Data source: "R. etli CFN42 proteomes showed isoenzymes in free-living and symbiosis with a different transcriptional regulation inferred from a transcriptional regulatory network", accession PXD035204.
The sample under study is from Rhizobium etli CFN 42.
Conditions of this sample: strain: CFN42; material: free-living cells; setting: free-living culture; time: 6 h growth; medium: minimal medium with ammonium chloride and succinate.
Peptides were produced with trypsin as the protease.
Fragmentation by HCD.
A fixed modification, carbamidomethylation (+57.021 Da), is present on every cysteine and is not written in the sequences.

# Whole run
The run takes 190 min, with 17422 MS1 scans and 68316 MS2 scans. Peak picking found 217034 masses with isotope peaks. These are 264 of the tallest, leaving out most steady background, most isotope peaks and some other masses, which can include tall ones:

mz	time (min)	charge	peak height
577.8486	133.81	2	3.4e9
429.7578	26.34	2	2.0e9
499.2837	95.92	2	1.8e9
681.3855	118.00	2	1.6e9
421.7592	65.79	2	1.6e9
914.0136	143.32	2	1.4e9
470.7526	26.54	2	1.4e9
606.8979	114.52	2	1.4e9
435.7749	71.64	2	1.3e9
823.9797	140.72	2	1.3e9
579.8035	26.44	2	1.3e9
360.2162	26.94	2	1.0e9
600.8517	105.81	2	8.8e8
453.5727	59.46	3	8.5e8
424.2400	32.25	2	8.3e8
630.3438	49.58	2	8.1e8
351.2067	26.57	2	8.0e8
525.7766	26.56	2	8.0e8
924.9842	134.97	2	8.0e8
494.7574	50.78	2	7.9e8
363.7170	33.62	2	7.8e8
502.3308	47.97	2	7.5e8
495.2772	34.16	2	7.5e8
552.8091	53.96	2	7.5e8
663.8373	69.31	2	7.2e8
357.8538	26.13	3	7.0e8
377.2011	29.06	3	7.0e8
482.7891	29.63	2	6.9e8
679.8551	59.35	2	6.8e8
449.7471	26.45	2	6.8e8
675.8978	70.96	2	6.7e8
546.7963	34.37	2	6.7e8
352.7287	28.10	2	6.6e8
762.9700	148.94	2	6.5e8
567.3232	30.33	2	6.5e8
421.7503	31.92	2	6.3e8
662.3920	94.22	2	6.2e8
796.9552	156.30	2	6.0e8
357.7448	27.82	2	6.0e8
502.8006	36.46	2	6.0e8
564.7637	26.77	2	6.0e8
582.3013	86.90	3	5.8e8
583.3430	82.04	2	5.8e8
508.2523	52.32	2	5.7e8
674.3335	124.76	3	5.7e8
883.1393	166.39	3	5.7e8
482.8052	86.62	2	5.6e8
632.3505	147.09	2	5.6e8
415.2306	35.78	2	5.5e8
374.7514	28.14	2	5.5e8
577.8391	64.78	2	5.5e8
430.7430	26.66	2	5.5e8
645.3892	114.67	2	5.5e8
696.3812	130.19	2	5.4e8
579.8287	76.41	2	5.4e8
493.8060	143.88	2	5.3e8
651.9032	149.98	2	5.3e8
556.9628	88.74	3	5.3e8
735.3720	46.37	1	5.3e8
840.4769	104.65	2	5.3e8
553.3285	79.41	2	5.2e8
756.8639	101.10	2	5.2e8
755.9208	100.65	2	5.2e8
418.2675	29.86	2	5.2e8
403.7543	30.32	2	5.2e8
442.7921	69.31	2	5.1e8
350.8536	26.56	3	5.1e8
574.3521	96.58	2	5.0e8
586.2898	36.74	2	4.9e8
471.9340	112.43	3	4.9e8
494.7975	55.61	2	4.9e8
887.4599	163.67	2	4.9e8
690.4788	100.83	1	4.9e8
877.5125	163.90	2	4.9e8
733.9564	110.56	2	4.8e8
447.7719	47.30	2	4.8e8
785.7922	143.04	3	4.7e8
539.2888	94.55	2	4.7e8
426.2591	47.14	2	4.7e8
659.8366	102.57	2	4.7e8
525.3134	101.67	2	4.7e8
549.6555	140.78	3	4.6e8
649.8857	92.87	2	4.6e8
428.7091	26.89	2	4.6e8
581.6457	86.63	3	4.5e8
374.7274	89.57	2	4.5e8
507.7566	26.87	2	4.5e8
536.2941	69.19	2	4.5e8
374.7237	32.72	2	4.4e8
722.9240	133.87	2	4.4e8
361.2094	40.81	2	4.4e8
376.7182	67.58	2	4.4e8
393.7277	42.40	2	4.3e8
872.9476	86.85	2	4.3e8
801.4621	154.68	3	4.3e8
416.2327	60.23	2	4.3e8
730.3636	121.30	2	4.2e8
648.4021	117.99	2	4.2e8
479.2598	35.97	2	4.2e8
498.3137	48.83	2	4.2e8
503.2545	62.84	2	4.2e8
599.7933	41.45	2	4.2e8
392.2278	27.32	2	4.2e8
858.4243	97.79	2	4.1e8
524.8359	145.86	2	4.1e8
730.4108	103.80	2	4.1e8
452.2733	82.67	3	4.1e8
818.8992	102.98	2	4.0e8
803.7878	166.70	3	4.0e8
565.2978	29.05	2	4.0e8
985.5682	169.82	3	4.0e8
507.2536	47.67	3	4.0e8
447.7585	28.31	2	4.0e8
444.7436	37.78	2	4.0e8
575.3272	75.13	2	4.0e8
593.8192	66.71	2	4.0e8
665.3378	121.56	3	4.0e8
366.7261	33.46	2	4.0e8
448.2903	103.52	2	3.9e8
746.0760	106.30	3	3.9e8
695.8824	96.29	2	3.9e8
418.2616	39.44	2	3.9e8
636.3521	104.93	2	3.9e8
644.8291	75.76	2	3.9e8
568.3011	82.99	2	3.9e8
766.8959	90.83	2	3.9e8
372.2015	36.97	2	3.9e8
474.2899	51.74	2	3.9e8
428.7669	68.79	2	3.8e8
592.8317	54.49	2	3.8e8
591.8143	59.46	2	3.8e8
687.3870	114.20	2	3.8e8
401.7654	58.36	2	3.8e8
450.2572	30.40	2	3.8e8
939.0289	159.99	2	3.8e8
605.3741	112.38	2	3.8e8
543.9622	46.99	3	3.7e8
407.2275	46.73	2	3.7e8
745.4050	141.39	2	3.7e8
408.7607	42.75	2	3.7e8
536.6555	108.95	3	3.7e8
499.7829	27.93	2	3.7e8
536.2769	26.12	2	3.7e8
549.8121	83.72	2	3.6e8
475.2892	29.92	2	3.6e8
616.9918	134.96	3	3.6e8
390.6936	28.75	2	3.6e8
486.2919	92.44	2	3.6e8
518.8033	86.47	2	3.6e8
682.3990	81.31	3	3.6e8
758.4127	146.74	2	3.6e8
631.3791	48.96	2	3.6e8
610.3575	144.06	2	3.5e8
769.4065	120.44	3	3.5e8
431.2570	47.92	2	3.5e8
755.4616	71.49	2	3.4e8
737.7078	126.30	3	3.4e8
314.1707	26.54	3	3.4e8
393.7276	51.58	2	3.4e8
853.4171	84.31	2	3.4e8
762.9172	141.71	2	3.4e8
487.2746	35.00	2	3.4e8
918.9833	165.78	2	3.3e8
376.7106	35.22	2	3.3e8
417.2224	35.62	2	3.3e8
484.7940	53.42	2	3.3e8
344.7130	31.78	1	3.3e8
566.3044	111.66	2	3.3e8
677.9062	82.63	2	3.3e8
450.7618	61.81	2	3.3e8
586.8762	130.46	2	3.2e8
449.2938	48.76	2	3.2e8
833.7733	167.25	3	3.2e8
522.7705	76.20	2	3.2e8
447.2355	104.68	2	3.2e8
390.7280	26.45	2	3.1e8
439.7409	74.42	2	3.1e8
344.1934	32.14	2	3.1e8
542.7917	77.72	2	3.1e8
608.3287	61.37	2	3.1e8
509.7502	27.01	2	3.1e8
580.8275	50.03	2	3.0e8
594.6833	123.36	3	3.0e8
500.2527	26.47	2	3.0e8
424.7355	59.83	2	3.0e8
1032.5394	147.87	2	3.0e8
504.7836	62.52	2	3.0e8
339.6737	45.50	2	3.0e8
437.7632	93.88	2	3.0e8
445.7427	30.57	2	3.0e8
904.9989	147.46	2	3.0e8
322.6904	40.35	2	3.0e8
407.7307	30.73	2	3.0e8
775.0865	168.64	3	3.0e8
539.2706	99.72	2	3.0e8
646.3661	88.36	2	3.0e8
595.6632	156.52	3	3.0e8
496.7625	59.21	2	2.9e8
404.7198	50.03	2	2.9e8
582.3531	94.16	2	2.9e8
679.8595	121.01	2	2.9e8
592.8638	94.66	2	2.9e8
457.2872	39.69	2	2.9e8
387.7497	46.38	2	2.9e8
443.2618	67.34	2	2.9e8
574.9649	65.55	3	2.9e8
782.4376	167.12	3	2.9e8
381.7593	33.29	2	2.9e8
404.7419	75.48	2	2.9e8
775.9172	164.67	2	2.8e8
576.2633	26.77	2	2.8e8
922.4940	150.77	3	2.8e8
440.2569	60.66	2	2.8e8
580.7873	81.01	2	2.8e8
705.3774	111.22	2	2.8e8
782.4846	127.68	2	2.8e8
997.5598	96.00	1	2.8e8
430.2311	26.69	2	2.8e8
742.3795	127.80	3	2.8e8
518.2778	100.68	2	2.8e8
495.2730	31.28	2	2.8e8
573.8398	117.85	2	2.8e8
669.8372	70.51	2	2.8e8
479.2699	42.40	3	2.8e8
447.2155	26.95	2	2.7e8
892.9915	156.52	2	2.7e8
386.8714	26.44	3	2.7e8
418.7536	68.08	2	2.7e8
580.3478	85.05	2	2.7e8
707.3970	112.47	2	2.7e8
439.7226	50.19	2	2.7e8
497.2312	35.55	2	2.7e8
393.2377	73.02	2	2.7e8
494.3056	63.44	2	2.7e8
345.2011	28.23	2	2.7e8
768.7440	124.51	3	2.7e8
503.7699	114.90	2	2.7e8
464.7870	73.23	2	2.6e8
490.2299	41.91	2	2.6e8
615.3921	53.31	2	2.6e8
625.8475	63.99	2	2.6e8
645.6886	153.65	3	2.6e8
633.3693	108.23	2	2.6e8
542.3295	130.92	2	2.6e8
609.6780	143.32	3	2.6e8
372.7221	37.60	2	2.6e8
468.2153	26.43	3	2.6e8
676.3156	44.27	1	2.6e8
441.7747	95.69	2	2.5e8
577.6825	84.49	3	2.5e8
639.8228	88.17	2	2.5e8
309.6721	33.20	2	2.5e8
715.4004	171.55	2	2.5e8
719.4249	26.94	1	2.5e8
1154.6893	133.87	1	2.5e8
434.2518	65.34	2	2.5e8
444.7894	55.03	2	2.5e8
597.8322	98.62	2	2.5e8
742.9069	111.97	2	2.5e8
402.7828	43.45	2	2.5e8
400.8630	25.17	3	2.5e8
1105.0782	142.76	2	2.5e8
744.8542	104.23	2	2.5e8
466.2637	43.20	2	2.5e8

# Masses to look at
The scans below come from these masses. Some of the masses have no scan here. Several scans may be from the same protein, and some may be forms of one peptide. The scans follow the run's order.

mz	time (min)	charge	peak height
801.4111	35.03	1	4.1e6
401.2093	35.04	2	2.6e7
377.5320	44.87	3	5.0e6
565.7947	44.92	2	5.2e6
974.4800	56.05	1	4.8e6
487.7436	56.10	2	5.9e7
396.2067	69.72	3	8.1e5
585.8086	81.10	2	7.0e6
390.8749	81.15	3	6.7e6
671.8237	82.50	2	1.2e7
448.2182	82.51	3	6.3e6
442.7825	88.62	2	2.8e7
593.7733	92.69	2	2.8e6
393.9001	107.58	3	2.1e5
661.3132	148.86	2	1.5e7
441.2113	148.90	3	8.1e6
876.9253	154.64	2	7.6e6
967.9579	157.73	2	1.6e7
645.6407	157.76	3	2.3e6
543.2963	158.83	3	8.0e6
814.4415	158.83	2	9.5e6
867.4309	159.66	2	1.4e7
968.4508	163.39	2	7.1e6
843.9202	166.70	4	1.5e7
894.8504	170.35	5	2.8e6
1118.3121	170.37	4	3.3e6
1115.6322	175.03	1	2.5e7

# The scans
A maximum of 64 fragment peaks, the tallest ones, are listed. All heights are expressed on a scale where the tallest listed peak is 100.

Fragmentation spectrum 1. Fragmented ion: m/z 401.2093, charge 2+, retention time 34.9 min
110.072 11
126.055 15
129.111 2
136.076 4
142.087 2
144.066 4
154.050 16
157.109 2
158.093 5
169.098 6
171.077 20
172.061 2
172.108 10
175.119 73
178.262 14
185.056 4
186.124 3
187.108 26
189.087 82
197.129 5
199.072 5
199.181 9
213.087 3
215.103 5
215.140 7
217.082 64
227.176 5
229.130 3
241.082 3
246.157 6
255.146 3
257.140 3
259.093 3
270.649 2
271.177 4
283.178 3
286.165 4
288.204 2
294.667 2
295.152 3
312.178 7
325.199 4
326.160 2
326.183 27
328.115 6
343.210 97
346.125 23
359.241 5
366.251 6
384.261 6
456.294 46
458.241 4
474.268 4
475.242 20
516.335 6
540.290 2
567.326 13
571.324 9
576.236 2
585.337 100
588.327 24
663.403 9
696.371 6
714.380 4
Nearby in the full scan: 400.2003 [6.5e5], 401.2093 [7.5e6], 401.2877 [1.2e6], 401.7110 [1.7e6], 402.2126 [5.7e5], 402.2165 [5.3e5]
Peak assignments:
* 175.119 = y1+ +R
* 246.157 = y2+ +A
* 343.210 = y3+ +P
* 456.294 = y4+ +I
* 585.337 = y5+ +E
* 714.380 = y6+ +E
* 217.082 = b2+ +SE
* 346.125 = b3+ +E
* 157.109 = y1-H2O+
* 158.093 = y1-NH3+
* 229.130 = y2-NH3+
* 325.199 = y3-H2O+
* 326.183 = y3-NH3+
* 567.326 = y5-H2O+
* 696.371 = y6-H2O+
* 199.072 = b2-H2O+
* 328.115 = b3-H2O+
* 189.087 = a2+
* 169.098 = int(PA)
* 241.082 = int(EE-H2O)
* 259.093 = int(EE)
Leading candidate: SEEIPAR
Confidence: 99%
From: Glycine--tRNA ligase beta subunit (glyS, Q2KBT5)

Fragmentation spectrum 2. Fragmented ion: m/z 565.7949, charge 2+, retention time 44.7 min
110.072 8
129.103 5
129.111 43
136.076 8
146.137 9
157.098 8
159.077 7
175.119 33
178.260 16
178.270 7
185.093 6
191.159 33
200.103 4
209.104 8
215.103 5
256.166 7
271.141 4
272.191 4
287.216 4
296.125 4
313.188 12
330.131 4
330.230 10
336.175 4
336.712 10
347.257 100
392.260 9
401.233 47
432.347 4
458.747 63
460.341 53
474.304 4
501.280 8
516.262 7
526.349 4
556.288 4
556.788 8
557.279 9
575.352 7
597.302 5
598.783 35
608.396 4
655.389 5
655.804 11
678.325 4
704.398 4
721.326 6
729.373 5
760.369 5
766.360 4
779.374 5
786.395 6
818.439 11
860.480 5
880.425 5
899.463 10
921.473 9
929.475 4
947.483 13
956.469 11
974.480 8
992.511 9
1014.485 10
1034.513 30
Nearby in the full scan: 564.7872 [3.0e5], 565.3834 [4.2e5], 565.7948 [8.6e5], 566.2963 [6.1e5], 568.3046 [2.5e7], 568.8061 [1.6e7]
Peak assignments:
* 175.119 = y1+ +R
* 272.191 = y4++ +LVR
* 336.712 = y5++ +E
* 401.233 = y6++ +E
* 458.747 = y7++ +D
* 516.262 = y8++ +D
* 215.103 = b2+ +VD
* 330.131 = b3+ +D
* 956.469 = b8+
* 526.349 = y4-NH3+
* 655.389 = y5-NH3+
* 899.463 = y7-NH3+
* 1014.485 = y8-NH3+
* 556.788 = p-H2O++
* 557.279 = p-NH3++
Leading candidate: VDDEELVRR
Confidence: 99%
From: Adenylate kinase (adk, Q2K9J5)

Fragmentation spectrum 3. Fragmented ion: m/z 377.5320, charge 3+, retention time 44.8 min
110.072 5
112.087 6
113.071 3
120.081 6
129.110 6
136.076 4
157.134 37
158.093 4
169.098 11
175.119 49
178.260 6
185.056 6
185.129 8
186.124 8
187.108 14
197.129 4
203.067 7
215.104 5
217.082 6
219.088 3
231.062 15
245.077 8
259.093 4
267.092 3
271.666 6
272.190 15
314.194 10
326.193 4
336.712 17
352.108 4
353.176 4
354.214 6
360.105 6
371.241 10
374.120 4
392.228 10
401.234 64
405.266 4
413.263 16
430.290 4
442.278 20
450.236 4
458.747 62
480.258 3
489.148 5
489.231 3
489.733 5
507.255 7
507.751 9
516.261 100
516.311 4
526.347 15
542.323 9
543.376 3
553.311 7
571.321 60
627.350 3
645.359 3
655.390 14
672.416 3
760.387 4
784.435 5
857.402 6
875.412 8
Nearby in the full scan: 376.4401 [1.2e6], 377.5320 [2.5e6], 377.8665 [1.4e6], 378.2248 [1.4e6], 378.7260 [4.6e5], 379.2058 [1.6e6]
Same neutral mass as scan 2, in a different charge state and at about the same time. Recurring here: scan 2's b2+, y1+, y4++, y5++, y6++, y7++ and y8++.
Peak assignments:
* 175.119 = y1+ +R
* 430.290 = y3+ +VR
* 543.376 = y4+ +L
* 272.190 = y4++
* 672.416 = y5+ +E
* 336.712 = y5++
* 401.234 = y6++ +E
* 458.747 = y7++ +D
* 516.261 = y8++ +D
* 215.104 = b2+ +VD
* 158.093 = y1-NH3+
* 314.194 = y2-NH3+
* 413.263 = y3-NH3+
* 526.347 = y4-NH3+
* 655.390 = y5-NH3+
* 784.435 = y6-NH3+
* 392.228 = y6-H2O++
* 450.236 = y7-NH3++
* 507.255 = y8-H2O++
* 507.751 = y8-NH3++
* 187.108 = a2+
* 203.067 = int(DD-CO)
* 217.082 = int(DE-CO)
* 231.062 = int(DD)
* 245.077 = int(DE)
* 259.093 = int(EE)
* 360.105 = int(DDE)
* 374.120 = int(DEE)
* 489.148 = int(DDEE)
* 112.087 = imm(R-NH3)
Leading candidate: VDDEELVRR
Confidence: 99%
From: Adenylate kinase (adk, Q2K9J5)

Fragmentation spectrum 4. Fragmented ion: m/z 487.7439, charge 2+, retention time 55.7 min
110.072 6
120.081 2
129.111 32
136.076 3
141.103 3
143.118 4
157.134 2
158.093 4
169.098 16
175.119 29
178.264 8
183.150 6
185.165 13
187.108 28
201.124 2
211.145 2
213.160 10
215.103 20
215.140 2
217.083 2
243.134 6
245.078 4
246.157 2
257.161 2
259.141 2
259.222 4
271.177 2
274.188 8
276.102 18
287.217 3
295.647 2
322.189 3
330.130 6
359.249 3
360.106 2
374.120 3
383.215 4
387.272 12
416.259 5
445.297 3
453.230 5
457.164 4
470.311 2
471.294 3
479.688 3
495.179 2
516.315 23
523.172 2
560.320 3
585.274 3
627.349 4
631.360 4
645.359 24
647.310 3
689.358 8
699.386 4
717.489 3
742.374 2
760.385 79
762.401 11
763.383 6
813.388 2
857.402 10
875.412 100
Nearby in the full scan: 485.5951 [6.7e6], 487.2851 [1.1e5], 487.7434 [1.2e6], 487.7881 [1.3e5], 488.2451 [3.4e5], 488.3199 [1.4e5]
Relative to scan 3, this peptide measures about 156.10 Da lighter. Recurring here: scan 3's b2+ and y1+. Shifted by that mass: scan 3's y3+ to 274.188 (y2+ here), y4+ to 387.272 (y3+ here), y5+ to 516.315 (y4+ here).
Peak assignments:
* 175.119 = y1+ +R
* 274.188 = y2+ +V
* 387.272 = y3+ +L
* 516.315 = y4+ +E
* 645.359 = y5+ +E
* 760.385 = y6+ +D
* 875.412 = y7+ +D
* 215.103 = b2+ +VD
* 330.130 = b3+ +D
* 158.093 = y1-NH3+
* 257.161 = y2-NH3+
* 627.349 = y5-H2O+
* 742.374 = y6-H2O+
* 857.402 = y7-H2O+
* 187.108 = a2+
* 185.165 = int(LV-CO)
* 213.160 = int(LV)
* 215.140 = int(EL-CO)
* 217.083 = int(DE-CO)
* 243.134 = int(EL)
* 245.078 = int(DE)
* 360.106 = int(DDE)
* 374.120 = int(DEE)
Leading candidate: VDDEELVR
Confidence: 99%
From: Adenylate kinase (adk, Q2K9J5)

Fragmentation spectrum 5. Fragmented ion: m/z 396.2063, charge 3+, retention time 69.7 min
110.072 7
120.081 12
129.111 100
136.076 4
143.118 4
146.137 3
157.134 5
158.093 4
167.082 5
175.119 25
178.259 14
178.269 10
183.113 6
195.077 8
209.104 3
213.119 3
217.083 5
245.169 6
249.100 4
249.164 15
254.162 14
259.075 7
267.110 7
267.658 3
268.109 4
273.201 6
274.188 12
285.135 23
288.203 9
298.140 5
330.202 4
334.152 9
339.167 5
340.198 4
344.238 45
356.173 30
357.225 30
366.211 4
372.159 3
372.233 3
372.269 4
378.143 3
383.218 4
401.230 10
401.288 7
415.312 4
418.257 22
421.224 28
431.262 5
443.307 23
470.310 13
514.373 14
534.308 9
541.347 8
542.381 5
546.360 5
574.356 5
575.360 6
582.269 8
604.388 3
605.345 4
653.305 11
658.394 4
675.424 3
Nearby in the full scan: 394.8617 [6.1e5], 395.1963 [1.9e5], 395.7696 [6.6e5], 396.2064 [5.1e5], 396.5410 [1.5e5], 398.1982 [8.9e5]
Peak assignments:
* 175.119 = y1+ +R
* 274.188 = y2+ +V
* 421.224 = y3+ +M(ox)
* 534.308 = y4+ +I
* 267.658 = y4++
* 605.345 = y5+ +A
* 285.135 = b2+ +FH
* 356.173 = b3+ +A
* 582.269 = b5+ +PE
* 653.305 = b6+ +A
* 158.093 = y1-NH3+
* 357.225 = y3-CH4SO+
* 470.310 = y4-CH4SO+
* 541.347 = y5-CH4SO+
* 298.140 = int(APE)
* 110.072 = imm(H)
* 120.081 = imm(F)
Leading candidate: FHAPEAIM(ox)VR
Confidence: 99%
From: Glycine--tRNA ligase beta subunit (glyS, Q2KBT5)

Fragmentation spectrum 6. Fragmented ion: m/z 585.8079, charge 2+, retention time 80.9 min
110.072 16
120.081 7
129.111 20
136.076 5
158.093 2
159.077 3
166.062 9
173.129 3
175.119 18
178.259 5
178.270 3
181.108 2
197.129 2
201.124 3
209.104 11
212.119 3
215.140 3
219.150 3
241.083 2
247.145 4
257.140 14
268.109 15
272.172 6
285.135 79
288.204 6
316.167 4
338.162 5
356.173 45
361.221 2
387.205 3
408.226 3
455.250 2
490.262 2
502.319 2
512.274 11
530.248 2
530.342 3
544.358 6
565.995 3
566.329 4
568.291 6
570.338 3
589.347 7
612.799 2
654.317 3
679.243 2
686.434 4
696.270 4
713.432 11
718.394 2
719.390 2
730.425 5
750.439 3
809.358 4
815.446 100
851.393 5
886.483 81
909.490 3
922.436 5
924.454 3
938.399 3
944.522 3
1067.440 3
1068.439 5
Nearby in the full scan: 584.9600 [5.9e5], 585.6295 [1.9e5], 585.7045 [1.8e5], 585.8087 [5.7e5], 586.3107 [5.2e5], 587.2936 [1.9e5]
Against scan 5, the neutral mass is about 16.00 Da lighter. The peaks in common include scan 5's b2+, b3+ and y1+. Moved by the same mass: that scan's y5+ to 589.347.
Peak assignments:
* 175.119 = y1+ +R
* 589.347 = y5+
* 718.394 = y6+ +E
* 815.446 = y7+ +P
* 408.226 = y7++
* 886.483 = y8+ +A
* 512.274 = y9++ +H
* 285.135 = b2+ +FH
* 356.173 = b3+ +A
* 158.093 = y1-NH3+
* 338.162 = b3-H2O+
* 257.140 = a2+
* 181.108 = int(HA-CO)
* 209.104 = int(HA)
* 316.167 = int(AIM)
* 110.072 = imm(H)
* 120.081 = imm(F)
Leading candidate: FHAPEAIMVR
Confidence: 99%
From: Glycine--tRNA ligase beta subunit (glyS, Q2KBT5)

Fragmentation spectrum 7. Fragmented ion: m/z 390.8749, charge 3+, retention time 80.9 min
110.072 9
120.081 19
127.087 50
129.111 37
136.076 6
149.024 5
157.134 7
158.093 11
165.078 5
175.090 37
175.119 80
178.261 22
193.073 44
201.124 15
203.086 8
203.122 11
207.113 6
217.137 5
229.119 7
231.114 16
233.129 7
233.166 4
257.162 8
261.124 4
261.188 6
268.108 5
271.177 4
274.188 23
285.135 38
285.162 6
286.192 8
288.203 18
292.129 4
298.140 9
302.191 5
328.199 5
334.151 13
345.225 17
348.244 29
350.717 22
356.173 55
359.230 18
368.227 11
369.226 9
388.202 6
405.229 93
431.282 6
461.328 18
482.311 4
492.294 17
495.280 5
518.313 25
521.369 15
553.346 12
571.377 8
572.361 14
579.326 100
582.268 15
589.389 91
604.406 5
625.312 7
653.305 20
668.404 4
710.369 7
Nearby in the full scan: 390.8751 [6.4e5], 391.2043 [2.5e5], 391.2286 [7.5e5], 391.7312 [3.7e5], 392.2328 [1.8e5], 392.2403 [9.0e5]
Same neutral mass as scan 6, at another charge and at about the same time. The peaks in common include that scan's b2+, b3+ and y1+.
Peak assignments:
* 175.119 = y1+ +R
* 274.188 = y2+ +V
* 405.229 = y3+ +M
* 518.313 = y4+ +I
* 285.135 = b2+ +FH
* 356.173 = b3+ +A
* 582.268 = b5+ +PE
* 653.305 = b6+ +A
* 158.093 = y1-NH3+
* 257.162 = y2-NH3+
* 388.202 = y3-NH3+
* 625.312 = a6+
* 298.140 = int(APE)
* 110.072 = imm(H)
* 120.081 = imm(F)
Leading candidate: FHAPEAIMVR
Confidence: 99%
From: Glycine--tRNA ligase beta subunit (glyS, Q2KBT5)

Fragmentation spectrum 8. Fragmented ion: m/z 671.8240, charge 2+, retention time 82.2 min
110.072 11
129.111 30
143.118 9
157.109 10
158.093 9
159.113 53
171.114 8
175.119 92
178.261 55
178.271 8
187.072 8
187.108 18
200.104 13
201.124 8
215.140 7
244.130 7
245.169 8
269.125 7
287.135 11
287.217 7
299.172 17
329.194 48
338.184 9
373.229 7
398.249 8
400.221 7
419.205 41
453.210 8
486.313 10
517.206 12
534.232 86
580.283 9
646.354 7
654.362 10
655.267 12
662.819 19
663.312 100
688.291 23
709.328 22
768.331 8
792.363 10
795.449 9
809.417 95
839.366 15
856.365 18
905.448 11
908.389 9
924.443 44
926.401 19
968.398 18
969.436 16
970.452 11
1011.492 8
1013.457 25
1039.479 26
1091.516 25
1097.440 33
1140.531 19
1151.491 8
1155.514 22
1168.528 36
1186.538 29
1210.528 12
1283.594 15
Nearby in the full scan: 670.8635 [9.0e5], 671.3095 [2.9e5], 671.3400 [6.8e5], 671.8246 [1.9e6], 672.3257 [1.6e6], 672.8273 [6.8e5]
Peak assignments:
* 175.119 = y1+ +R
* 646.354 = y6+
* 809.417 = y7+ +Y
* 924.443 = y8+ +D
* 1186.538 = y10+ +FD
* 419.205 = b3+ +RFD
* 534.232 = b4+ +D
* 768.331 = b6+ +YA
* 839.366 = b7+ +A
* 926.401 = b8+ +S
* 1039.479 = b9+ +L
* 1168.528 = b10+ +E
* 157.109 = y1-H2O+
* 158.093 = y1-NH3+
* 287.135 = y2-NH3+
* 400.221 = y3-NH3+
* 517.206 = b4-NH3+
* 908.389 = b8-H2O+
* 1011.492 = a9+
* 1140.531 = a10+
* 662.819 = p-H2O++
* 663.312 = p-NH3++
* 201.124 = int(SL)
Leading candidate: RFDDYAASLER
Confidence: 99%
From: Glycine--tRNA ligase beta subunit (glyS, Q2KBT5)

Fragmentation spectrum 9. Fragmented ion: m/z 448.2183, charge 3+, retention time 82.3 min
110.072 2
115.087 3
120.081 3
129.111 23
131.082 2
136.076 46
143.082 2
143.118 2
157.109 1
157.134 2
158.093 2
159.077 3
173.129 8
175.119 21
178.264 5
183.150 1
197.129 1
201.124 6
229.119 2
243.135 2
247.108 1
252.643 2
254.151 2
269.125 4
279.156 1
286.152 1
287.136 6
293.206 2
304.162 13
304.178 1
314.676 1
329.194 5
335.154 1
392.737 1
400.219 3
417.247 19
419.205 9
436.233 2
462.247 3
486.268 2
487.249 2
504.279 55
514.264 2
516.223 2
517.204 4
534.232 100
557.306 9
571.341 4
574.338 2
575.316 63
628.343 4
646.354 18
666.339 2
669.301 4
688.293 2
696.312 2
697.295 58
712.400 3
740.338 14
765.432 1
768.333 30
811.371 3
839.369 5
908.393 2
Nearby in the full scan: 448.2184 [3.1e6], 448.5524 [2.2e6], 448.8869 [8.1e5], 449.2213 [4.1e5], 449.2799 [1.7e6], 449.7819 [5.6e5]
Same neutral mass as scan 8, at another charge and at about the same time. Shared peaks include that scan's b3+, b4+, b6+, b7+, y1+ and y6+.
Peak assignments:
* 175.119 = y1+ +R
* 304.162 = y2+ +E
* 417.247 = y3+ +L
* 504.279 = y4+ +S
* 252.643 = y4++
* 575.316 = y5+ +A
* 646.354 = y6+ +A
* 304.178 = b2+ +RF
* 419.205 = b3+ +D
* 534.232 = b4+ +D
* 697.295 = b5+ +Y
* 768.333 = b6+ +A
* 839.369 = b7+ +A
* 157.109 = y1-H2O+
* 158.093 = y1-NH3+
* 286.152 = y2-H2O+
* 287.136 = y2-NH3+
* 400.219 = y3-NH3+
* 486.268 = y4-H2O+
* 487.249 = y4-NH3+
* 557.306 = y5-H2O+
* 279.156 = y5-H2O++
* 628.343 = y6-H2O+
* 314.676 = y6-H2O++
* 516.223 = b4-H2O+
* 517.204 = b4-NH3+
* 908.393 = b8-H2O+
* 669.301 = a5+
* 740.338 = a6+
* 811.371 = a7+
* 115.087 = int(AA-CO)
* 131.082 = int(AS-CO)
* 143.082 = int(AA)
* 159.077 = int(AS)
* 173.129 = int(SL-CO)
* 201.124 = int(SL)
* 243.135 = int(LE)
* 120.081 = imm(F)
* 136.076 = imm(Y)
Leading candidate: RFDDYAASLER
Confidence: 99%
From: Glycine--tRNA ligase beta subunit (glyS, Q2KBT5)

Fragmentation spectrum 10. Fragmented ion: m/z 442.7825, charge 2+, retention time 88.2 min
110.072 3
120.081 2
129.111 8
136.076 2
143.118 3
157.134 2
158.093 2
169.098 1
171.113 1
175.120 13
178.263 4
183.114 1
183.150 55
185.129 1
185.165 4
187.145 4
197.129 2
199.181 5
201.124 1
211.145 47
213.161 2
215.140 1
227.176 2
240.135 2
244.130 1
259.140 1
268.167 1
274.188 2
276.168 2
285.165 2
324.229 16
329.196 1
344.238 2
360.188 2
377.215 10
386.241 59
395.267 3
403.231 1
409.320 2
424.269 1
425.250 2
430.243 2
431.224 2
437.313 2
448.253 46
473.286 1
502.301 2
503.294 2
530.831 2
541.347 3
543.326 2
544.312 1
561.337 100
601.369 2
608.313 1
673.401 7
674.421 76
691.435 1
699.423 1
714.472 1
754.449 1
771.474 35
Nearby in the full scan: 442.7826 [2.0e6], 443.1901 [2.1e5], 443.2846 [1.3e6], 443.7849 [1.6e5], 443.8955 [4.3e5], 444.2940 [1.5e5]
Peak assignments:
* 175.120 = y1+ +R
* 276.168 = y2+ +T
* 377.215 = y3+ +T
* 448.253 = y4+ +A
* 561.337 = y5+ +L
* 674.421 = y6+ +L
* 771.474 = y7+ +P
* 386.241 = y7++
* 211.145 = b2+ +LP
* 324.229 = b3+ +L
* 437.313 = b4+ +L
* 158.093 = y1-NH3+
* 259.140 = y2-NH3+
* 360.188 = y3-NH3+
* 430.243 = y4-H2O+
* 431.224 = y4-NH3+
* 543.326 = y5-H2O+
* 544.312 = y5-NH3+
* 754.449 = y7-NH3+
* 183.150 = a2+
* 409.320 = a4+
* 157.134 = int(LA-CO)
* 185.129 = int(LA)
* 199.181 = int(LL-CO)
* 227.176 = int(LL)
* 395.267 = int(PLLA)
Leading candidate: LPLLATTR
Confidence: 99%
From: Glycine--tRNA ligase beta subunit (glyS, Q2KBT5)

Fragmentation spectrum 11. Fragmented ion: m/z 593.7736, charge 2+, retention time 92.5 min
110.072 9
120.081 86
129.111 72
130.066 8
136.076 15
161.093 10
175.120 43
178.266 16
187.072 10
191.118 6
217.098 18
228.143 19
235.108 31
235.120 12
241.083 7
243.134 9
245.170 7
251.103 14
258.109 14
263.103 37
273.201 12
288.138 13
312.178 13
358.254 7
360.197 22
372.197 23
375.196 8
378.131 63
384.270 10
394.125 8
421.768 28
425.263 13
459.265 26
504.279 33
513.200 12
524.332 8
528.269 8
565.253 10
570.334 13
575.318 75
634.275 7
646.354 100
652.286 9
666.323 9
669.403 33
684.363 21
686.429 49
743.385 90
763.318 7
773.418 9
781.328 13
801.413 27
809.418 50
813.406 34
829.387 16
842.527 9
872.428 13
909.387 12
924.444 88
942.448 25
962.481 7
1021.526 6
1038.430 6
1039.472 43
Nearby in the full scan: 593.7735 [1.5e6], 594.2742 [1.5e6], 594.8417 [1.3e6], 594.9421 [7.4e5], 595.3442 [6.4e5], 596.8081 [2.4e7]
Against scan 9, this peptide measures about 156.10 Da lighter. The peaks in common include scan 9's y1+, y4+, y5+ and y6+. Shifted by that mass: that scan's b3+ to 263.103 (b2+ here), b4+ to 378.131 (b3+ here).
Peak assignments:
* 175.120 = y1+ +R
* 504.279 = y4+ +SLE
* 575.318 = y5+ +A
* 646.354 = y6+ +A
* 809.418 = y7+ +Y
* 924.444 = y8+ +D
* 1039.472 = y9+ +D
* 263.103 = b2+ +FD
* 378.131 = b3+ +D
* 235.108 = a2+
* 243.134 = int(LE)
* 394.125 = int(DDY)
* 120.081 = imm(F)
* 136.076 = imm(Y)
Leading candidate: FDDYAASLER
Confidence: 99%
From: Glycine--tRNA ligase beta subunit (glyS, Q2KBT5)

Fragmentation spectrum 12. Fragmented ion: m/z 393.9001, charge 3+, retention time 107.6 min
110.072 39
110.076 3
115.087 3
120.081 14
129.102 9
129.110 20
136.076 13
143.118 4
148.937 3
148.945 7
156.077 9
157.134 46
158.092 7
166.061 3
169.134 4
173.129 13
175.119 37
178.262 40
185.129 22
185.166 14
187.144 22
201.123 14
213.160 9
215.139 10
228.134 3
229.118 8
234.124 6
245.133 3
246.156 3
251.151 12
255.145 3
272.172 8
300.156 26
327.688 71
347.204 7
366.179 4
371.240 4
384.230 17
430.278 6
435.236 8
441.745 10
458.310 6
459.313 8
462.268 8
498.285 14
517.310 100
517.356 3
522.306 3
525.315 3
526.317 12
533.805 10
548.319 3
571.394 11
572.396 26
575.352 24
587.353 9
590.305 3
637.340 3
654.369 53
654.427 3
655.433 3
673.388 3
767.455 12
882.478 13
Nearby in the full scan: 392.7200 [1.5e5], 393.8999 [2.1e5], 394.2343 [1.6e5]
Peak assignments:
* 175.119 = y1+ +R
* 246.156 = y2+ +A
* 347.204 = y3+ +T
* 517.310 = y5+ +GL
* 654.369 = y6+ +H
* 327.688 = y6++
* 767.455 = y7+ +I
* 384.230 = y7++
* 882.478 = y8+ +D
* 441.745 = y8++
* 498.285 = y9++ +L
* 533.805 = y10++ +A
* 185.129 = b2+ +LA
* 158.092 = y1-NH3+
* 637.340 = y6-NH3+
* 157.134 = a2+
* 187.144 = int(LT-CO)
* 201.123 = int(LD-CO)
* 215.139 = int(LT)
* 229.118 = int(LD)
* 251.151 = int(IH)
* 300.156 = int(ALD)
* 366.179 = int(DIH)
* 110.072 = imm(H)
Leading candidate: LALDIHGLTAR
Confidence: 99%
From: Glycine--tRNA ligase beta subunit (glyS, Q2KBT5)

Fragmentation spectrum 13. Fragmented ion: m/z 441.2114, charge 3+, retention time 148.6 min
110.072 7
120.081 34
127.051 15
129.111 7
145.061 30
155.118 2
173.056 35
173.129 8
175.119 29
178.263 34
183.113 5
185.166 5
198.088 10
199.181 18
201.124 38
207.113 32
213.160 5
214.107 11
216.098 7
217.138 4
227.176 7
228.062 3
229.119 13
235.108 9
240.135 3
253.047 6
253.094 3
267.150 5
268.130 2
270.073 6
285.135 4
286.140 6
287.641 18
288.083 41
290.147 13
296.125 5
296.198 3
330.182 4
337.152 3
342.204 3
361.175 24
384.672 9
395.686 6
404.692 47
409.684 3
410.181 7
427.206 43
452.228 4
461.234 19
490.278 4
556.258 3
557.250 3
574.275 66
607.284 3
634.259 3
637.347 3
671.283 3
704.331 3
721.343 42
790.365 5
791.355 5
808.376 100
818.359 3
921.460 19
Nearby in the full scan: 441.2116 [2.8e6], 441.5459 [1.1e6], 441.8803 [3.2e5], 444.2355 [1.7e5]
Peak assignments:
* 175.119 = y1+ +R
* 290.147 = y2+ +D
* 427.206 = y3+ +H
* 214.107 = y3++
* 574.275 = y4+ +F
* 287.641 = y4++
* 721.343 = y5+ +F
* 361.175 = y5++
* 808.376 = y6+ +S
* 404.692 = y6++
* 921.460 = y7+ +L
* 461.234 = y7++
* 173.056 = b2+ +DG
* 288.083 = b3+ +D
* 410.181 = y3-NH3+
* 557.250 = y4-NH3+
* 790.365 = y6-H2O+
* 791.355 = y6-NH3+
* 395.686 = y6-H2O++
* 452.228 = y7-H2O++
* 270.073 = b3-H2O+
* 145.061 = a2+
* 173.129 = int(LS-CO)
* 183.113 = int(LS-H2O)
* 199.181 = int(LL-CO)
* 201.124 = int(LS)
* 207.113 = int(SF-CO)
* 227.176 = int(LL)
* 229.119 = int(DL)
* 235.108 = int(SF)
* 253.094 = int(HD)
* 285.135 = int(FH)
* 286.140 = int(GDL)
* 342.204 = int(DLL)
* 110.072 = imm(H)
* 120.081 = imm(F)
Leading candidate: DGDLLSFFHDR
Confidence: 99%
From: Glycine--tRNA ligase beta subunit (glyS, Q2KBT5)

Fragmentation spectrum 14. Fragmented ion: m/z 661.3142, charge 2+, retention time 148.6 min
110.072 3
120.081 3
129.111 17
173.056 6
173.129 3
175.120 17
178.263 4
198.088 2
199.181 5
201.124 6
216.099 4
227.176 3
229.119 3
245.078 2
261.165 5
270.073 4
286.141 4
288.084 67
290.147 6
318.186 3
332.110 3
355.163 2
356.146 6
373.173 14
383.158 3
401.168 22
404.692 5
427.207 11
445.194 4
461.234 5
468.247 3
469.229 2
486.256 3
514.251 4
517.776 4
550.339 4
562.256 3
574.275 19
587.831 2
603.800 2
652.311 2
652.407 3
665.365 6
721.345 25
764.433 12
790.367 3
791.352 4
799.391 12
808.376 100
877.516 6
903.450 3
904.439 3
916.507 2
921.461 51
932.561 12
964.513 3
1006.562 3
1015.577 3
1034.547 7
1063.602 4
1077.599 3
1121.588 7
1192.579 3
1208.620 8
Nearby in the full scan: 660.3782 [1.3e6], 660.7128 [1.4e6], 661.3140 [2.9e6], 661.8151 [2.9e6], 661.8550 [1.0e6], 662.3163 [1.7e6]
Same neutral mass as scan 13, in a different charge state and at about the same time. The peaks in common include scan 13's y2+, y3+, y4+, y5+, y6+, y6++, y7+ and y7++.
Peak assignments:
* 175.120 = y1+ +R
* 290.147 = y2+ +D
* 427.207 = y3+ +H
* 574.275 = y4+ +F
* 721.345 = y5+ +F
* 808.376 = y6+ +S
* 404.692 = y6++
* 921.461 = y7+ +L
* 461.234 = y7++
* 1034.547 = y8+ +L
* 517.776 = y8++
* 603.800 = y10++ +GD
* 173.056 = b2+ +DG
* 288.084 = b3+ +D
* 401.168 = b4+ +L
* 514.251 = b5+ +L
* 790.367 = y6-H2O+
* 791.352 = y6-NH3+
* 903.450 = y7-H2O+
* 904.439 = y7-NH3+
* 270.073 = b3-H2O+
* 383.158 = b4-H2O+
* 373.173 = a4+
* 486.256 = a5+
* 652.311 = p-H2O++
* 173.129 = int(LS-CO)
* 199.181 = int(LL-CO)
* 201.124 = int(LS)
* 227.176 = int(LL)
* 229.119 = int(DL)
* 286.141 = int(GDL)
* 110.072 = imm(H)
* 120.081 = imm(F)
Leading candidate: DGDLLSFFHDR
Confidence: 99%
From: Glycine--tRNA ligase beta subunit (glyS, Q2KBT5)

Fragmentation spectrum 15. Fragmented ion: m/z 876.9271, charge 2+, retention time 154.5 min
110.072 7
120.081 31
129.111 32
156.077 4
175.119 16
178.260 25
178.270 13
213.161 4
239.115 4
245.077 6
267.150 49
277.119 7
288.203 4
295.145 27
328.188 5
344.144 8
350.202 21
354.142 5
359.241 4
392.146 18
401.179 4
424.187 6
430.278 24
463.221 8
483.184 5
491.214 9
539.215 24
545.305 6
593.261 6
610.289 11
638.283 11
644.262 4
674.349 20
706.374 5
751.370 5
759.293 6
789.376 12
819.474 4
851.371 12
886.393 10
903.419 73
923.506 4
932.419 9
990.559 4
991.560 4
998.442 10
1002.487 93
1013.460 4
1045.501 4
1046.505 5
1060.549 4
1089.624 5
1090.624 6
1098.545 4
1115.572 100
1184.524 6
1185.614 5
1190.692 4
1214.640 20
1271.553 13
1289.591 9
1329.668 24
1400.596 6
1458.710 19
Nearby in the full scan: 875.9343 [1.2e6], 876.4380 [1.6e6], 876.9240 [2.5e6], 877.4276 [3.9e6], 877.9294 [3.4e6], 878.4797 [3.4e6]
Peak assignments:
* 175.119 = y1+ +R
* 288.203 = y2+ +I
* 359.241 = y3+ +A
* 430.278 = y4+ +A
* 545.305 = y5+ +D
* 674.349 = y6+ +E
* 789.376 = y7+ +D
* 903.419 = y8+ +N
* 1002.487 = y9+ +V
* 1115.572 = y10+ +L
* 1214.640 = y11+ +V
* 1329.668 = y12+ +D
* 1458.710 = y13+ +E
* 295.145 = b2+ +FF
* 424.187 = b3+ +E
* 539.215 = b4+ +D
* 638.283 = b5+ +V
* 751.370 = b6+ +L
* 886.393 = y8-NH3+
* 1098.545 = y10-NH3+
* 267.150 = a2+
* 610.289 = a5+
* 213.161 = int(VL)
* 245.077 = int(ED)
* 277.119 = int(FE)
* 328.188 = int(DVL)
* 344.144 = int(EDV)
* 392.146 = int(FED)
* 491.214 = int(FEDV)
* 120.081 = imm(F)
Leading candidate: FFEDVLVNDEDAAIR
Confidence: 99%
From: Glycine--tRNA ligase beta subunit (glyS, Q2KBT5)
Apparently also in the isolation window: DTHESWFPDFMEGR (2+, m/z 877.37): b3+ 354.142, b4+ 483.184, y7+ 851.371, y8+ 998.442, y9+ 1184.524, y10+ 1271.553, y11+ 1400.596

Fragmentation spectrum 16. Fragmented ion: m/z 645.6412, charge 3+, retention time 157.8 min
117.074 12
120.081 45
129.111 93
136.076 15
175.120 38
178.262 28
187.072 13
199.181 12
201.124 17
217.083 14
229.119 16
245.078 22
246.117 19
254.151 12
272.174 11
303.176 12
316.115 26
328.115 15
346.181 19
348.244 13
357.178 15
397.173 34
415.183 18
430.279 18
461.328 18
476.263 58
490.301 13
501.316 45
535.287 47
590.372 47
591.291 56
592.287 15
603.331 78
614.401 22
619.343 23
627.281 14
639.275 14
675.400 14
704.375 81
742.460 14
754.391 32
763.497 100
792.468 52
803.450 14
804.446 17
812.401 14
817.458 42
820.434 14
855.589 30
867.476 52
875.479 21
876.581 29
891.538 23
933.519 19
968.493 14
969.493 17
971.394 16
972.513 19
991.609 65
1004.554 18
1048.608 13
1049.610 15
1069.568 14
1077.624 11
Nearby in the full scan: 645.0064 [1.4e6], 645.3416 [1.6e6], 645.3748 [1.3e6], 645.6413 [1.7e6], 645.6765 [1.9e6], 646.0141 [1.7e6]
Peak assignments:
* 175.120 = y1+ +R
* 272.174 = y2+ +P
* 476.263 = y4+ +GF
* 591.291 = y5+ +D
* 704.375 = y6+ +L
* 817.458 = y7+ +I
* 229.119 = b2+ +ID
* 357.178 = b3+ +Q
* 971.394 = b9+
* 201.124 = a2+
* 120.081 = imm(F)
Leading candidate: IDQPDCANGFILDGFPR
Confidence: 99%
From: Adenylate kinase (adk, Q2K9J5)

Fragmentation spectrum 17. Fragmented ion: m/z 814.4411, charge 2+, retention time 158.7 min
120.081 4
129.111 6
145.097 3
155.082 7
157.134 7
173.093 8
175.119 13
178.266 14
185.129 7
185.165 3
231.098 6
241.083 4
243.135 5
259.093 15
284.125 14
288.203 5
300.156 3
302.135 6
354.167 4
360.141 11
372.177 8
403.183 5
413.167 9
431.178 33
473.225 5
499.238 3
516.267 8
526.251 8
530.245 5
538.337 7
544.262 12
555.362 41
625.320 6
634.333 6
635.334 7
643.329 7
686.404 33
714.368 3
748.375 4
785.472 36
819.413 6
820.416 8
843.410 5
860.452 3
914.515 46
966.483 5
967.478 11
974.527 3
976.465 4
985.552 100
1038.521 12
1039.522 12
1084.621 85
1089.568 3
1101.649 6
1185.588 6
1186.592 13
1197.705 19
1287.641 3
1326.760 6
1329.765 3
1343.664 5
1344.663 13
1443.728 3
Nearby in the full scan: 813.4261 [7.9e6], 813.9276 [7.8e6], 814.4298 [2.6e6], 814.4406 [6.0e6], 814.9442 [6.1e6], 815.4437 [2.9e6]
Peak assignments:
* 175.119 = y1+ +R
* 288.203 = y2+ +I
* 555.362 = y5+ +PGI
* 686.404 = y6+ +M
* 785.472 = y7+ +V
* 914.515 = y8+ +E
* 985.552 = y9+ +A
* 1084.621 = y10+ +V
* 1197.705 = y11+ +I
* 173.093 = b2+ +AT
* 302.135 = b3+ +E
* 431.178 = b4+ +E
* 544.262 = b5+ +I
* 643.329 = b6+ +V
* 714.368 = b7+ +A
* 843.410 = b8+ +E
* 538.337 = y5-NH3+
* 155.082 = b2-H2O+
* 284.125 = b3-H2O+
* 413.167 = b4-H2O+
* 526.251 = b5-H2O+
* 625.320 = b6-H2O+
* 145.097 = a2+
* 403.183 = a4+
* 516.267 = a5+
* 231.098 = int(TE)
* 241.083 = int(EE-H2O)
* 243.135 = int(EI)
* 259.093 = int(EE)
* 300.156 = int(VAE)
* 354.167 = int(EEI-H2O)
* 360.141 = int(TEE)
* 372.177 = int(EEI)
* 473.225 = int(TEEI)
Leading candidate: ATEEIVAEVMPGIIR
Confidence: 99%
From: Glycine--tRNA ligase beta subunit (glyS, Q2KBT5)
Apparently also in the isolation window: ALVGTFAFANPTGFGR (2+, m/z 813.43): b2+ 185.129, y6+ 634.333, y7+ 748.375, y8+ 819.413, y9+ 966.483, b11+ 1089.568

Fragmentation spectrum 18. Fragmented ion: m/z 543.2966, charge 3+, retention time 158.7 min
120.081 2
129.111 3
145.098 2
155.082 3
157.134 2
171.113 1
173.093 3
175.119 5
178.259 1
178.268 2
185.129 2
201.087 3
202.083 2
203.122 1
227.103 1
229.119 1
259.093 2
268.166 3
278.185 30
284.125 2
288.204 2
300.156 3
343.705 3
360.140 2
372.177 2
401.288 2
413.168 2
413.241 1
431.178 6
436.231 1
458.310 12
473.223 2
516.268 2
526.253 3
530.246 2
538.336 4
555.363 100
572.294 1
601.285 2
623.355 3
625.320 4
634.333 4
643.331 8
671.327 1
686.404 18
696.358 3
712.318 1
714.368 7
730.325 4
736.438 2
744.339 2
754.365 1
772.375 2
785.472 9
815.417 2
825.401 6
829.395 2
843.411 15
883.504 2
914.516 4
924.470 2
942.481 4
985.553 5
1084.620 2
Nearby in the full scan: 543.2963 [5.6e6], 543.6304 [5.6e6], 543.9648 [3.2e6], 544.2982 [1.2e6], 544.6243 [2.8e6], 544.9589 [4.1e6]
The same neutral mass as scan 17, at another charge and at about the same time. The peaks in common include scan 17's y1+, y2+, y5+, y6+, y7+, y8+, y9+ and y10+.
Peak assignments:
* 175.119 = y1+ +R
* 288.204 = y2+ +I
* 401.288 = y3+ +I
* 458.310 = y4+ +G
* 555.363 = y5+ +P
* 278.185 = y5++
* 686.404 = y6+ +M
* 343.705 = y6++
* 785.472 = y7+ +V
* 914.516 = y8+ +E
* 985.553 = y9+ +A
* 1084.620 = y10+ +V
* 173.093 = b2+ +AT
* 431.178 = b4+ +EE
* 643.331 = b6+ +IV
* 714.368 = b7+ +A
* 843.411 = b8+ +E
* 942.481 = b9+ +V
* 538.336 = y5-NH3+
* 155.082 = b2-H2O+
* 284.125 = b3-H2O+
* 413.168 = b4-H2O+
* 526.253 = b5-H2O+
* 625.320 = b6-H2O+
* 696.358 = b7-H2O+
* 825.401 = b8-H2O+
* 924.470 = b9-H2O+
* 145.098 = a2+
* 815.417 = a8+
* 171.113 = int(VA)
* 201.087 = int(AE)
* 229.119 = int(EV)
* 259.093 = int(EE)
* 268.166 = int(PGI)
* 300.156 = int(VAE)
* 360.140 = int(TEE)
* 372.177 = int(EEI)
* 413.241 = int(EIVA)
* 473.223 = int(TEEI)
Leading candidate: ATEEIVAEVMPGIIR
Confidence: 99%
From: Glycine--tRNA ligase beta subunit (glyS, Q2KBT5)

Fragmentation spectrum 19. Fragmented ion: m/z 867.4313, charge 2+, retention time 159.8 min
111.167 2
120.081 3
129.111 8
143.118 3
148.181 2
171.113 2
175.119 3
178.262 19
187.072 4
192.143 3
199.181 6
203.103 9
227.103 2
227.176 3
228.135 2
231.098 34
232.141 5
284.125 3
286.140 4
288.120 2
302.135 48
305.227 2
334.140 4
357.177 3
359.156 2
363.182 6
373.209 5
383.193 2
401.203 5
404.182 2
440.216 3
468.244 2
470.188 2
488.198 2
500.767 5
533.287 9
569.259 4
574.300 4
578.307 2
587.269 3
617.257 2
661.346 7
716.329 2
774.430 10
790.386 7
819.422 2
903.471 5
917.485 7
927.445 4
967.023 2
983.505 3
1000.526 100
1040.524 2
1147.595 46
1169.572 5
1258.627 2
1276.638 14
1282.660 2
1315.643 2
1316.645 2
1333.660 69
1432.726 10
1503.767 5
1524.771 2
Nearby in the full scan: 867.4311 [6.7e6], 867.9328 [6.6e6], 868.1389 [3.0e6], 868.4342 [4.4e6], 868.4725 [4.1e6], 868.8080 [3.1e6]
Peak assignments:
* 175.119 = y1+ +R
* 232.141 = y2+ +G
* 363.182 = y3+ +M
* 533.287 = y5+ +GL
* 661.346 = y6+ +Q
* 774.430 = y7+ +L
* 903.471 = y8+ +E
* 1000.526 = y9+ +P
* 500.767 = y9++
* 1147.595 = y10+ +F
* 574.300 = y10++
* 1276.638 = y11+ +E
* 1333.660 = y12+ +G
* 1432.726 = y13+ +V
* 1503.767 = y14+ +A
* 231.098 = b2+ +TE
* 302.135 = b3+ +A
* 401.203 = b4+ +V
* 587.269 = b6+ +GE
* 983.505 = y9-NH3+
* 1258.627 = y11-H2O+
* 1315.643 = y12-H2O+
* 284.125 = b3-H2O+
* 383.193 = b4-H2O+
* 440.216 = b5-H2O+
* 569.259 = b6-H2O+
* 716.329 = b7-H2O+
* 203.103 = a2+
* 373.209 = a4+
* 143.118 = int(AV-CO)
* 171.113 = int(AV)
* 187.072 = int(GE)
* 227.103 = int(PE)
* 228.135 = int(AVG)
* 286.140 = int(VGE)
* 334.140 = int(GEF)
* 357.177 = int(EAVG)
* 468.244 = int(PELQ)
* 120.081 = imm(F)
* 1316.645 = y12-H2O+ iso1
Leading candidate: TEAVGEFPELQGLMGR
Confidence: 99%
From: Glycine--tRNA ligase beta subunit (glyS, Q2KBT5)
Apparently also in the isolation window: IIGETGVVPVINQIELHPDFQQR (3+, m/z 868.14): b2+ 227.176, y4+ 578.307, y6+ 790.386, y7+ 927.445, y8+ 1040.524, y9+ 1169.572, y10+ 1282.660

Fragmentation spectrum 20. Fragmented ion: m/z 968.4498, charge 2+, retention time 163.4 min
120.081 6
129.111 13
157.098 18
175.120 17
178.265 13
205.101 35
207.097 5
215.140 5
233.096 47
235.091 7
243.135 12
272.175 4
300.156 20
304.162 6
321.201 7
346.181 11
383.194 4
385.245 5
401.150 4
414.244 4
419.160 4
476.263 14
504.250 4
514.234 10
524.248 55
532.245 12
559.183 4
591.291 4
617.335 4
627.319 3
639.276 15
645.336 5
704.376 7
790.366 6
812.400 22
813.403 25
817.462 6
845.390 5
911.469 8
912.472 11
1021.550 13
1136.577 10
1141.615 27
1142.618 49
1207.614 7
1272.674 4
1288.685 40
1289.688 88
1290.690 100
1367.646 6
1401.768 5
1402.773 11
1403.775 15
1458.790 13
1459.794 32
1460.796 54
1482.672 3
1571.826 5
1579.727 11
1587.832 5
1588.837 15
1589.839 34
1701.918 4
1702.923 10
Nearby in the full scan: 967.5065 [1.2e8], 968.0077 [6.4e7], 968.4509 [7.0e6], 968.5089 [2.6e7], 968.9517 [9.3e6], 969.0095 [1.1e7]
Relative to scan 16, the neutral mass is about 0.98 Da heavier. Shared peaks include that scan's y1+, y2+, y4+, y5+, y6+ and y7+.
Peak assignments:
* 175.120 = y1+ +R
* 272.175 = y2+ +P
* 476.263 = y4+ +GF
* 591.291 = y5+ +D
* 704.376 = y6+ +L
* 817.462 = y7+ +I
* 1021.550 = y9+ +GF
* 1136.577 = y10+ +N(deam)
* 1207.614 = y11+ +A
* 1367.646 = y12+ +C
* 1482.672 = y13+ +D
* 1579.727 = y14+ +P
* 790.366 = y14++
* 845.390 = y15-H2O++
* 120.081 = imm(F)
Leading candidate: IDQPDCAN(deam)GFILDGFPR
Confidence: 90%
From: Adenylate kinase (adk, Q2K9J5)

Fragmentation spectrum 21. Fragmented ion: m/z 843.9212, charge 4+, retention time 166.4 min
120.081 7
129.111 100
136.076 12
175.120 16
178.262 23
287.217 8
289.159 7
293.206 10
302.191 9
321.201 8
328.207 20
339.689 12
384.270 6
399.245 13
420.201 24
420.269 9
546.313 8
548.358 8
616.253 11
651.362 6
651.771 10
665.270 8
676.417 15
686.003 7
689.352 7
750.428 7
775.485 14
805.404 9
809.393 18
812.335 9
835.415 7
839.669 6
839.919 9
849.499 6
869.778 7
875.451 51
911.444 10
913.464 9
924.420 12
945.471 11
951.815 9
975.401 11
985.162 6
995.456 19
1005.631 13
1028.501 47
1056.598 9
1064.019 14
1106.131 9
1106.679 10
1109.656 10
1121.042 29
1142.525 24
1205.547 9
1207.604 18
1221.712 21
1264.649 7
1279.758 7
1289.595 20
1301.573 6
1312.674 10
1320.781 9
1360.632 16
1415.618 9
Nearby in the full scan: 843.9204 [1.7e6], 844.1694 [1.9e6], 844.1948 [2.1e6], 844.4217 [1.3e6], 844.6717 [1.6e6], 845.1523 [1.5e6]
Peak assignments: -
Leading candidate: unknown

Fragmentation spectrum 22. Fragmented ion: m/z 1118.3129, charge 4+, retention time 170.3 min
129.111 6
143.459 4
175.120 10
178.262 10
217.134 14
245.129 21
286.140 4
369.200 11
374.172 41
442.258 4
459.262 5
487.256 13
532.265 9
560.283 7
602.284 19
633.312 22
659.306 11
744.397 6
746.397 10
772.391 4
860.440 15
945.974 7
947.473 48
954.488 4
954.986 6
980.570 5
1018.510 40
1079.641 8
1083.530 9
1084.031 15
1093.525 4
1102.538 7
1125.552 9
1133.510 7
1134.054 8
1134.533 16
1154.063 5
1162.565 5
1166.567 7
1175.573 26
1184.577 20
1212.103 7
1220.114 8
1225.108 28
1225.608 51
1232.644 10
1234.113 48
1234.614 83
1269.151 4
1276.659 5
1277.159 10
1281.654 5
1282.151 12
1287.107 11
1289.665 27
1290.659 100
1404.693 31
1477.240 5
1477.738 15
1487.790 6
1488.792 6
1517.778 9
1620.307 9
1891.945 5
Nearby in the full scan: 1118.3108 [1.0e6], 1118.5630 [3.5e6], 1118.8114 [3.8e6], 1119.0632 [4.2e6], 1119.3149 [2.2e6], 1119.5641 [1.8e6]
Peak assignments:
* 175.120 = y1+ +R
* 369.200 = y3+ +GH
* 532.265 = y4+ +Y
* 633.312 = y5+ +T
* 746.397 = y6+ +I
* 860.440 = y7+ +N
* 947.473 = y8+ +S
* 1018.510 = y9+ +A
* 560.283 = y10++ +T
* 1232.644 = y11+ +I
* 1289.665 = y12+ +G
* 1404.693 = y13+ +D
* 1517.778 = y14+ +I
* 945.974 = y17++ +PFE
* 1282.151 = y23++
* 442.258 = b3+ +WVR
* 980.570 = b8+
* 1079.641 = b9+ +V
* 1487.790 = b12+ +CTF
* 744.397 = b12++
* 954.488 = b16++
* 1083.530 = b18++ +EE
* 1134.054 = b19++ +T
* 1184.577 = b20++ +T
* 1234.113 = b21++ +V
* 1290.659 = b22++ +I
* 1477.240 = b25++ +PFE
* 1102.538 = y10-NH3+
* 1175.573 = b20-H2O++
* 1225.108 = b21-H2O++
* 1225.608 = b21-NH3++
* 1281.654 = b22-H2O++
* 217.134 = int(PF-CO)
* 245.129 = int(PF)
* 286.140 = int(IDG)
* 374.172 = int(PFE)
* 487.256 = int(IPFE)
* 602.284 = int(PFEID)
* 659.306 = int(PFEIDG)
* 954.986 = b16++ iso1
* 1084.031 = b18++ iso1
* 1234.614 = b21++ iso1
* 1477.738 = b25++ iso1
* 1488.792 = b12+ iso1
Leading candidate: WVRPLQSIVCTFGPEHEETTVIPFEIDGITASNITYGHR
Confidence: 99%
From: Glycine--tRNA ligase beta subunit (glyS, Q2KBT5)

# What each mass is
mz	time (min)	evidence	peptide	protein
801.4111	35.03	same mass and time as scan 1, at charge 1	SEEIPAR	glyS
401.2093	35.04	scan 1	SEEIPAR	glyS
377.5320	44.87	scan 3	VDDEELVRR	adk
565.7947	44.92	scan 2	VDDEELVRR	adk
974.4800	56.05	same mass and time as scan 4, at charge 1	VDDEELVR	adk
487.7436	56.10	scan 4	VDDEELVR	adk
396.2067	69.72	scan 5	FHAPEAIM(ox)VR	glyS
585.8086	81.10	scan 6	FHAPEAIMVR	glyS
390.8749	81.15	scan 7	FHAPEAIMVR	glyS
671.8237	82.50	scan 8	RFDDYAASLER	glyS
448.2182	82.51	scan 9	RFDDYAASLER	glyS
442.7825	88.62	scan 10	LPLLATTR	glyS
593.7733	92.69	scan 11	FDDYAASLER	glyS
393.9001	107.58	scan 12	LALDIHGLTAR	glyS
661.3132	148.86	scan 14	DGDLLSFFHDR	glyS
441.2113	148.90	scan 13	DGDLLSFFHDR	glyS
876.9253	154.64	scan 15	FFEDVLVNDEDAAIR	glyS
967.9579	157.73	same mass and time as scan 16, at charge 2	IDQPDCANGFILDGFPR	adk
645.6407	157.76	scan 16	IDQPDCANGFILDGFPR	adk
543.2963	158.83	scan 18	ATEEIVAEVMPGIIR	glyS
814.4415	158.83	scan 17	ATEEIVAEVMPGIIR	glyS
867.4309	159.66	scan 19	TEAVGEFPELQGLMGR	glyS
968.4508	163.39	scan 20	IDQPDCAN(deam)GFILDGFPR	adk
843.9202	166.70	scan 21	unassigned	-
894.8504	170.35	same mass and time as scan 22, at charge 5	WVRPLQSIVCTFGPEHEETTVIPFEIDGITASNITYGHR	glyS
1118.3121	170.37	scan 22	WVRPLQSIVCTFGPEHEETTVIPFEIDGITASNITYGHR	glyS
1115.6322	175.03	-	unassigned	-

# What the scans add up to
- Scans 1, 5, 6, 7, 8, 9, 10, 11, 12, 13, 14, 15, 17, 18, 19 and 22: 11 peptides of Glycine--tRNA ligase beta subunit (glyS, Q2KBT5). These scans cover residues 10-16, 52-62, 119-133, 155-214, 425-440, 524-542 and 665-679 of its 704 residues.
- Scans 2, 3, 4, 16 and 20: 3 peptides of Adenylate kinase (adk, Q2K9J5). These scans cover residues 72-88 and 115-123 of its 216 residues.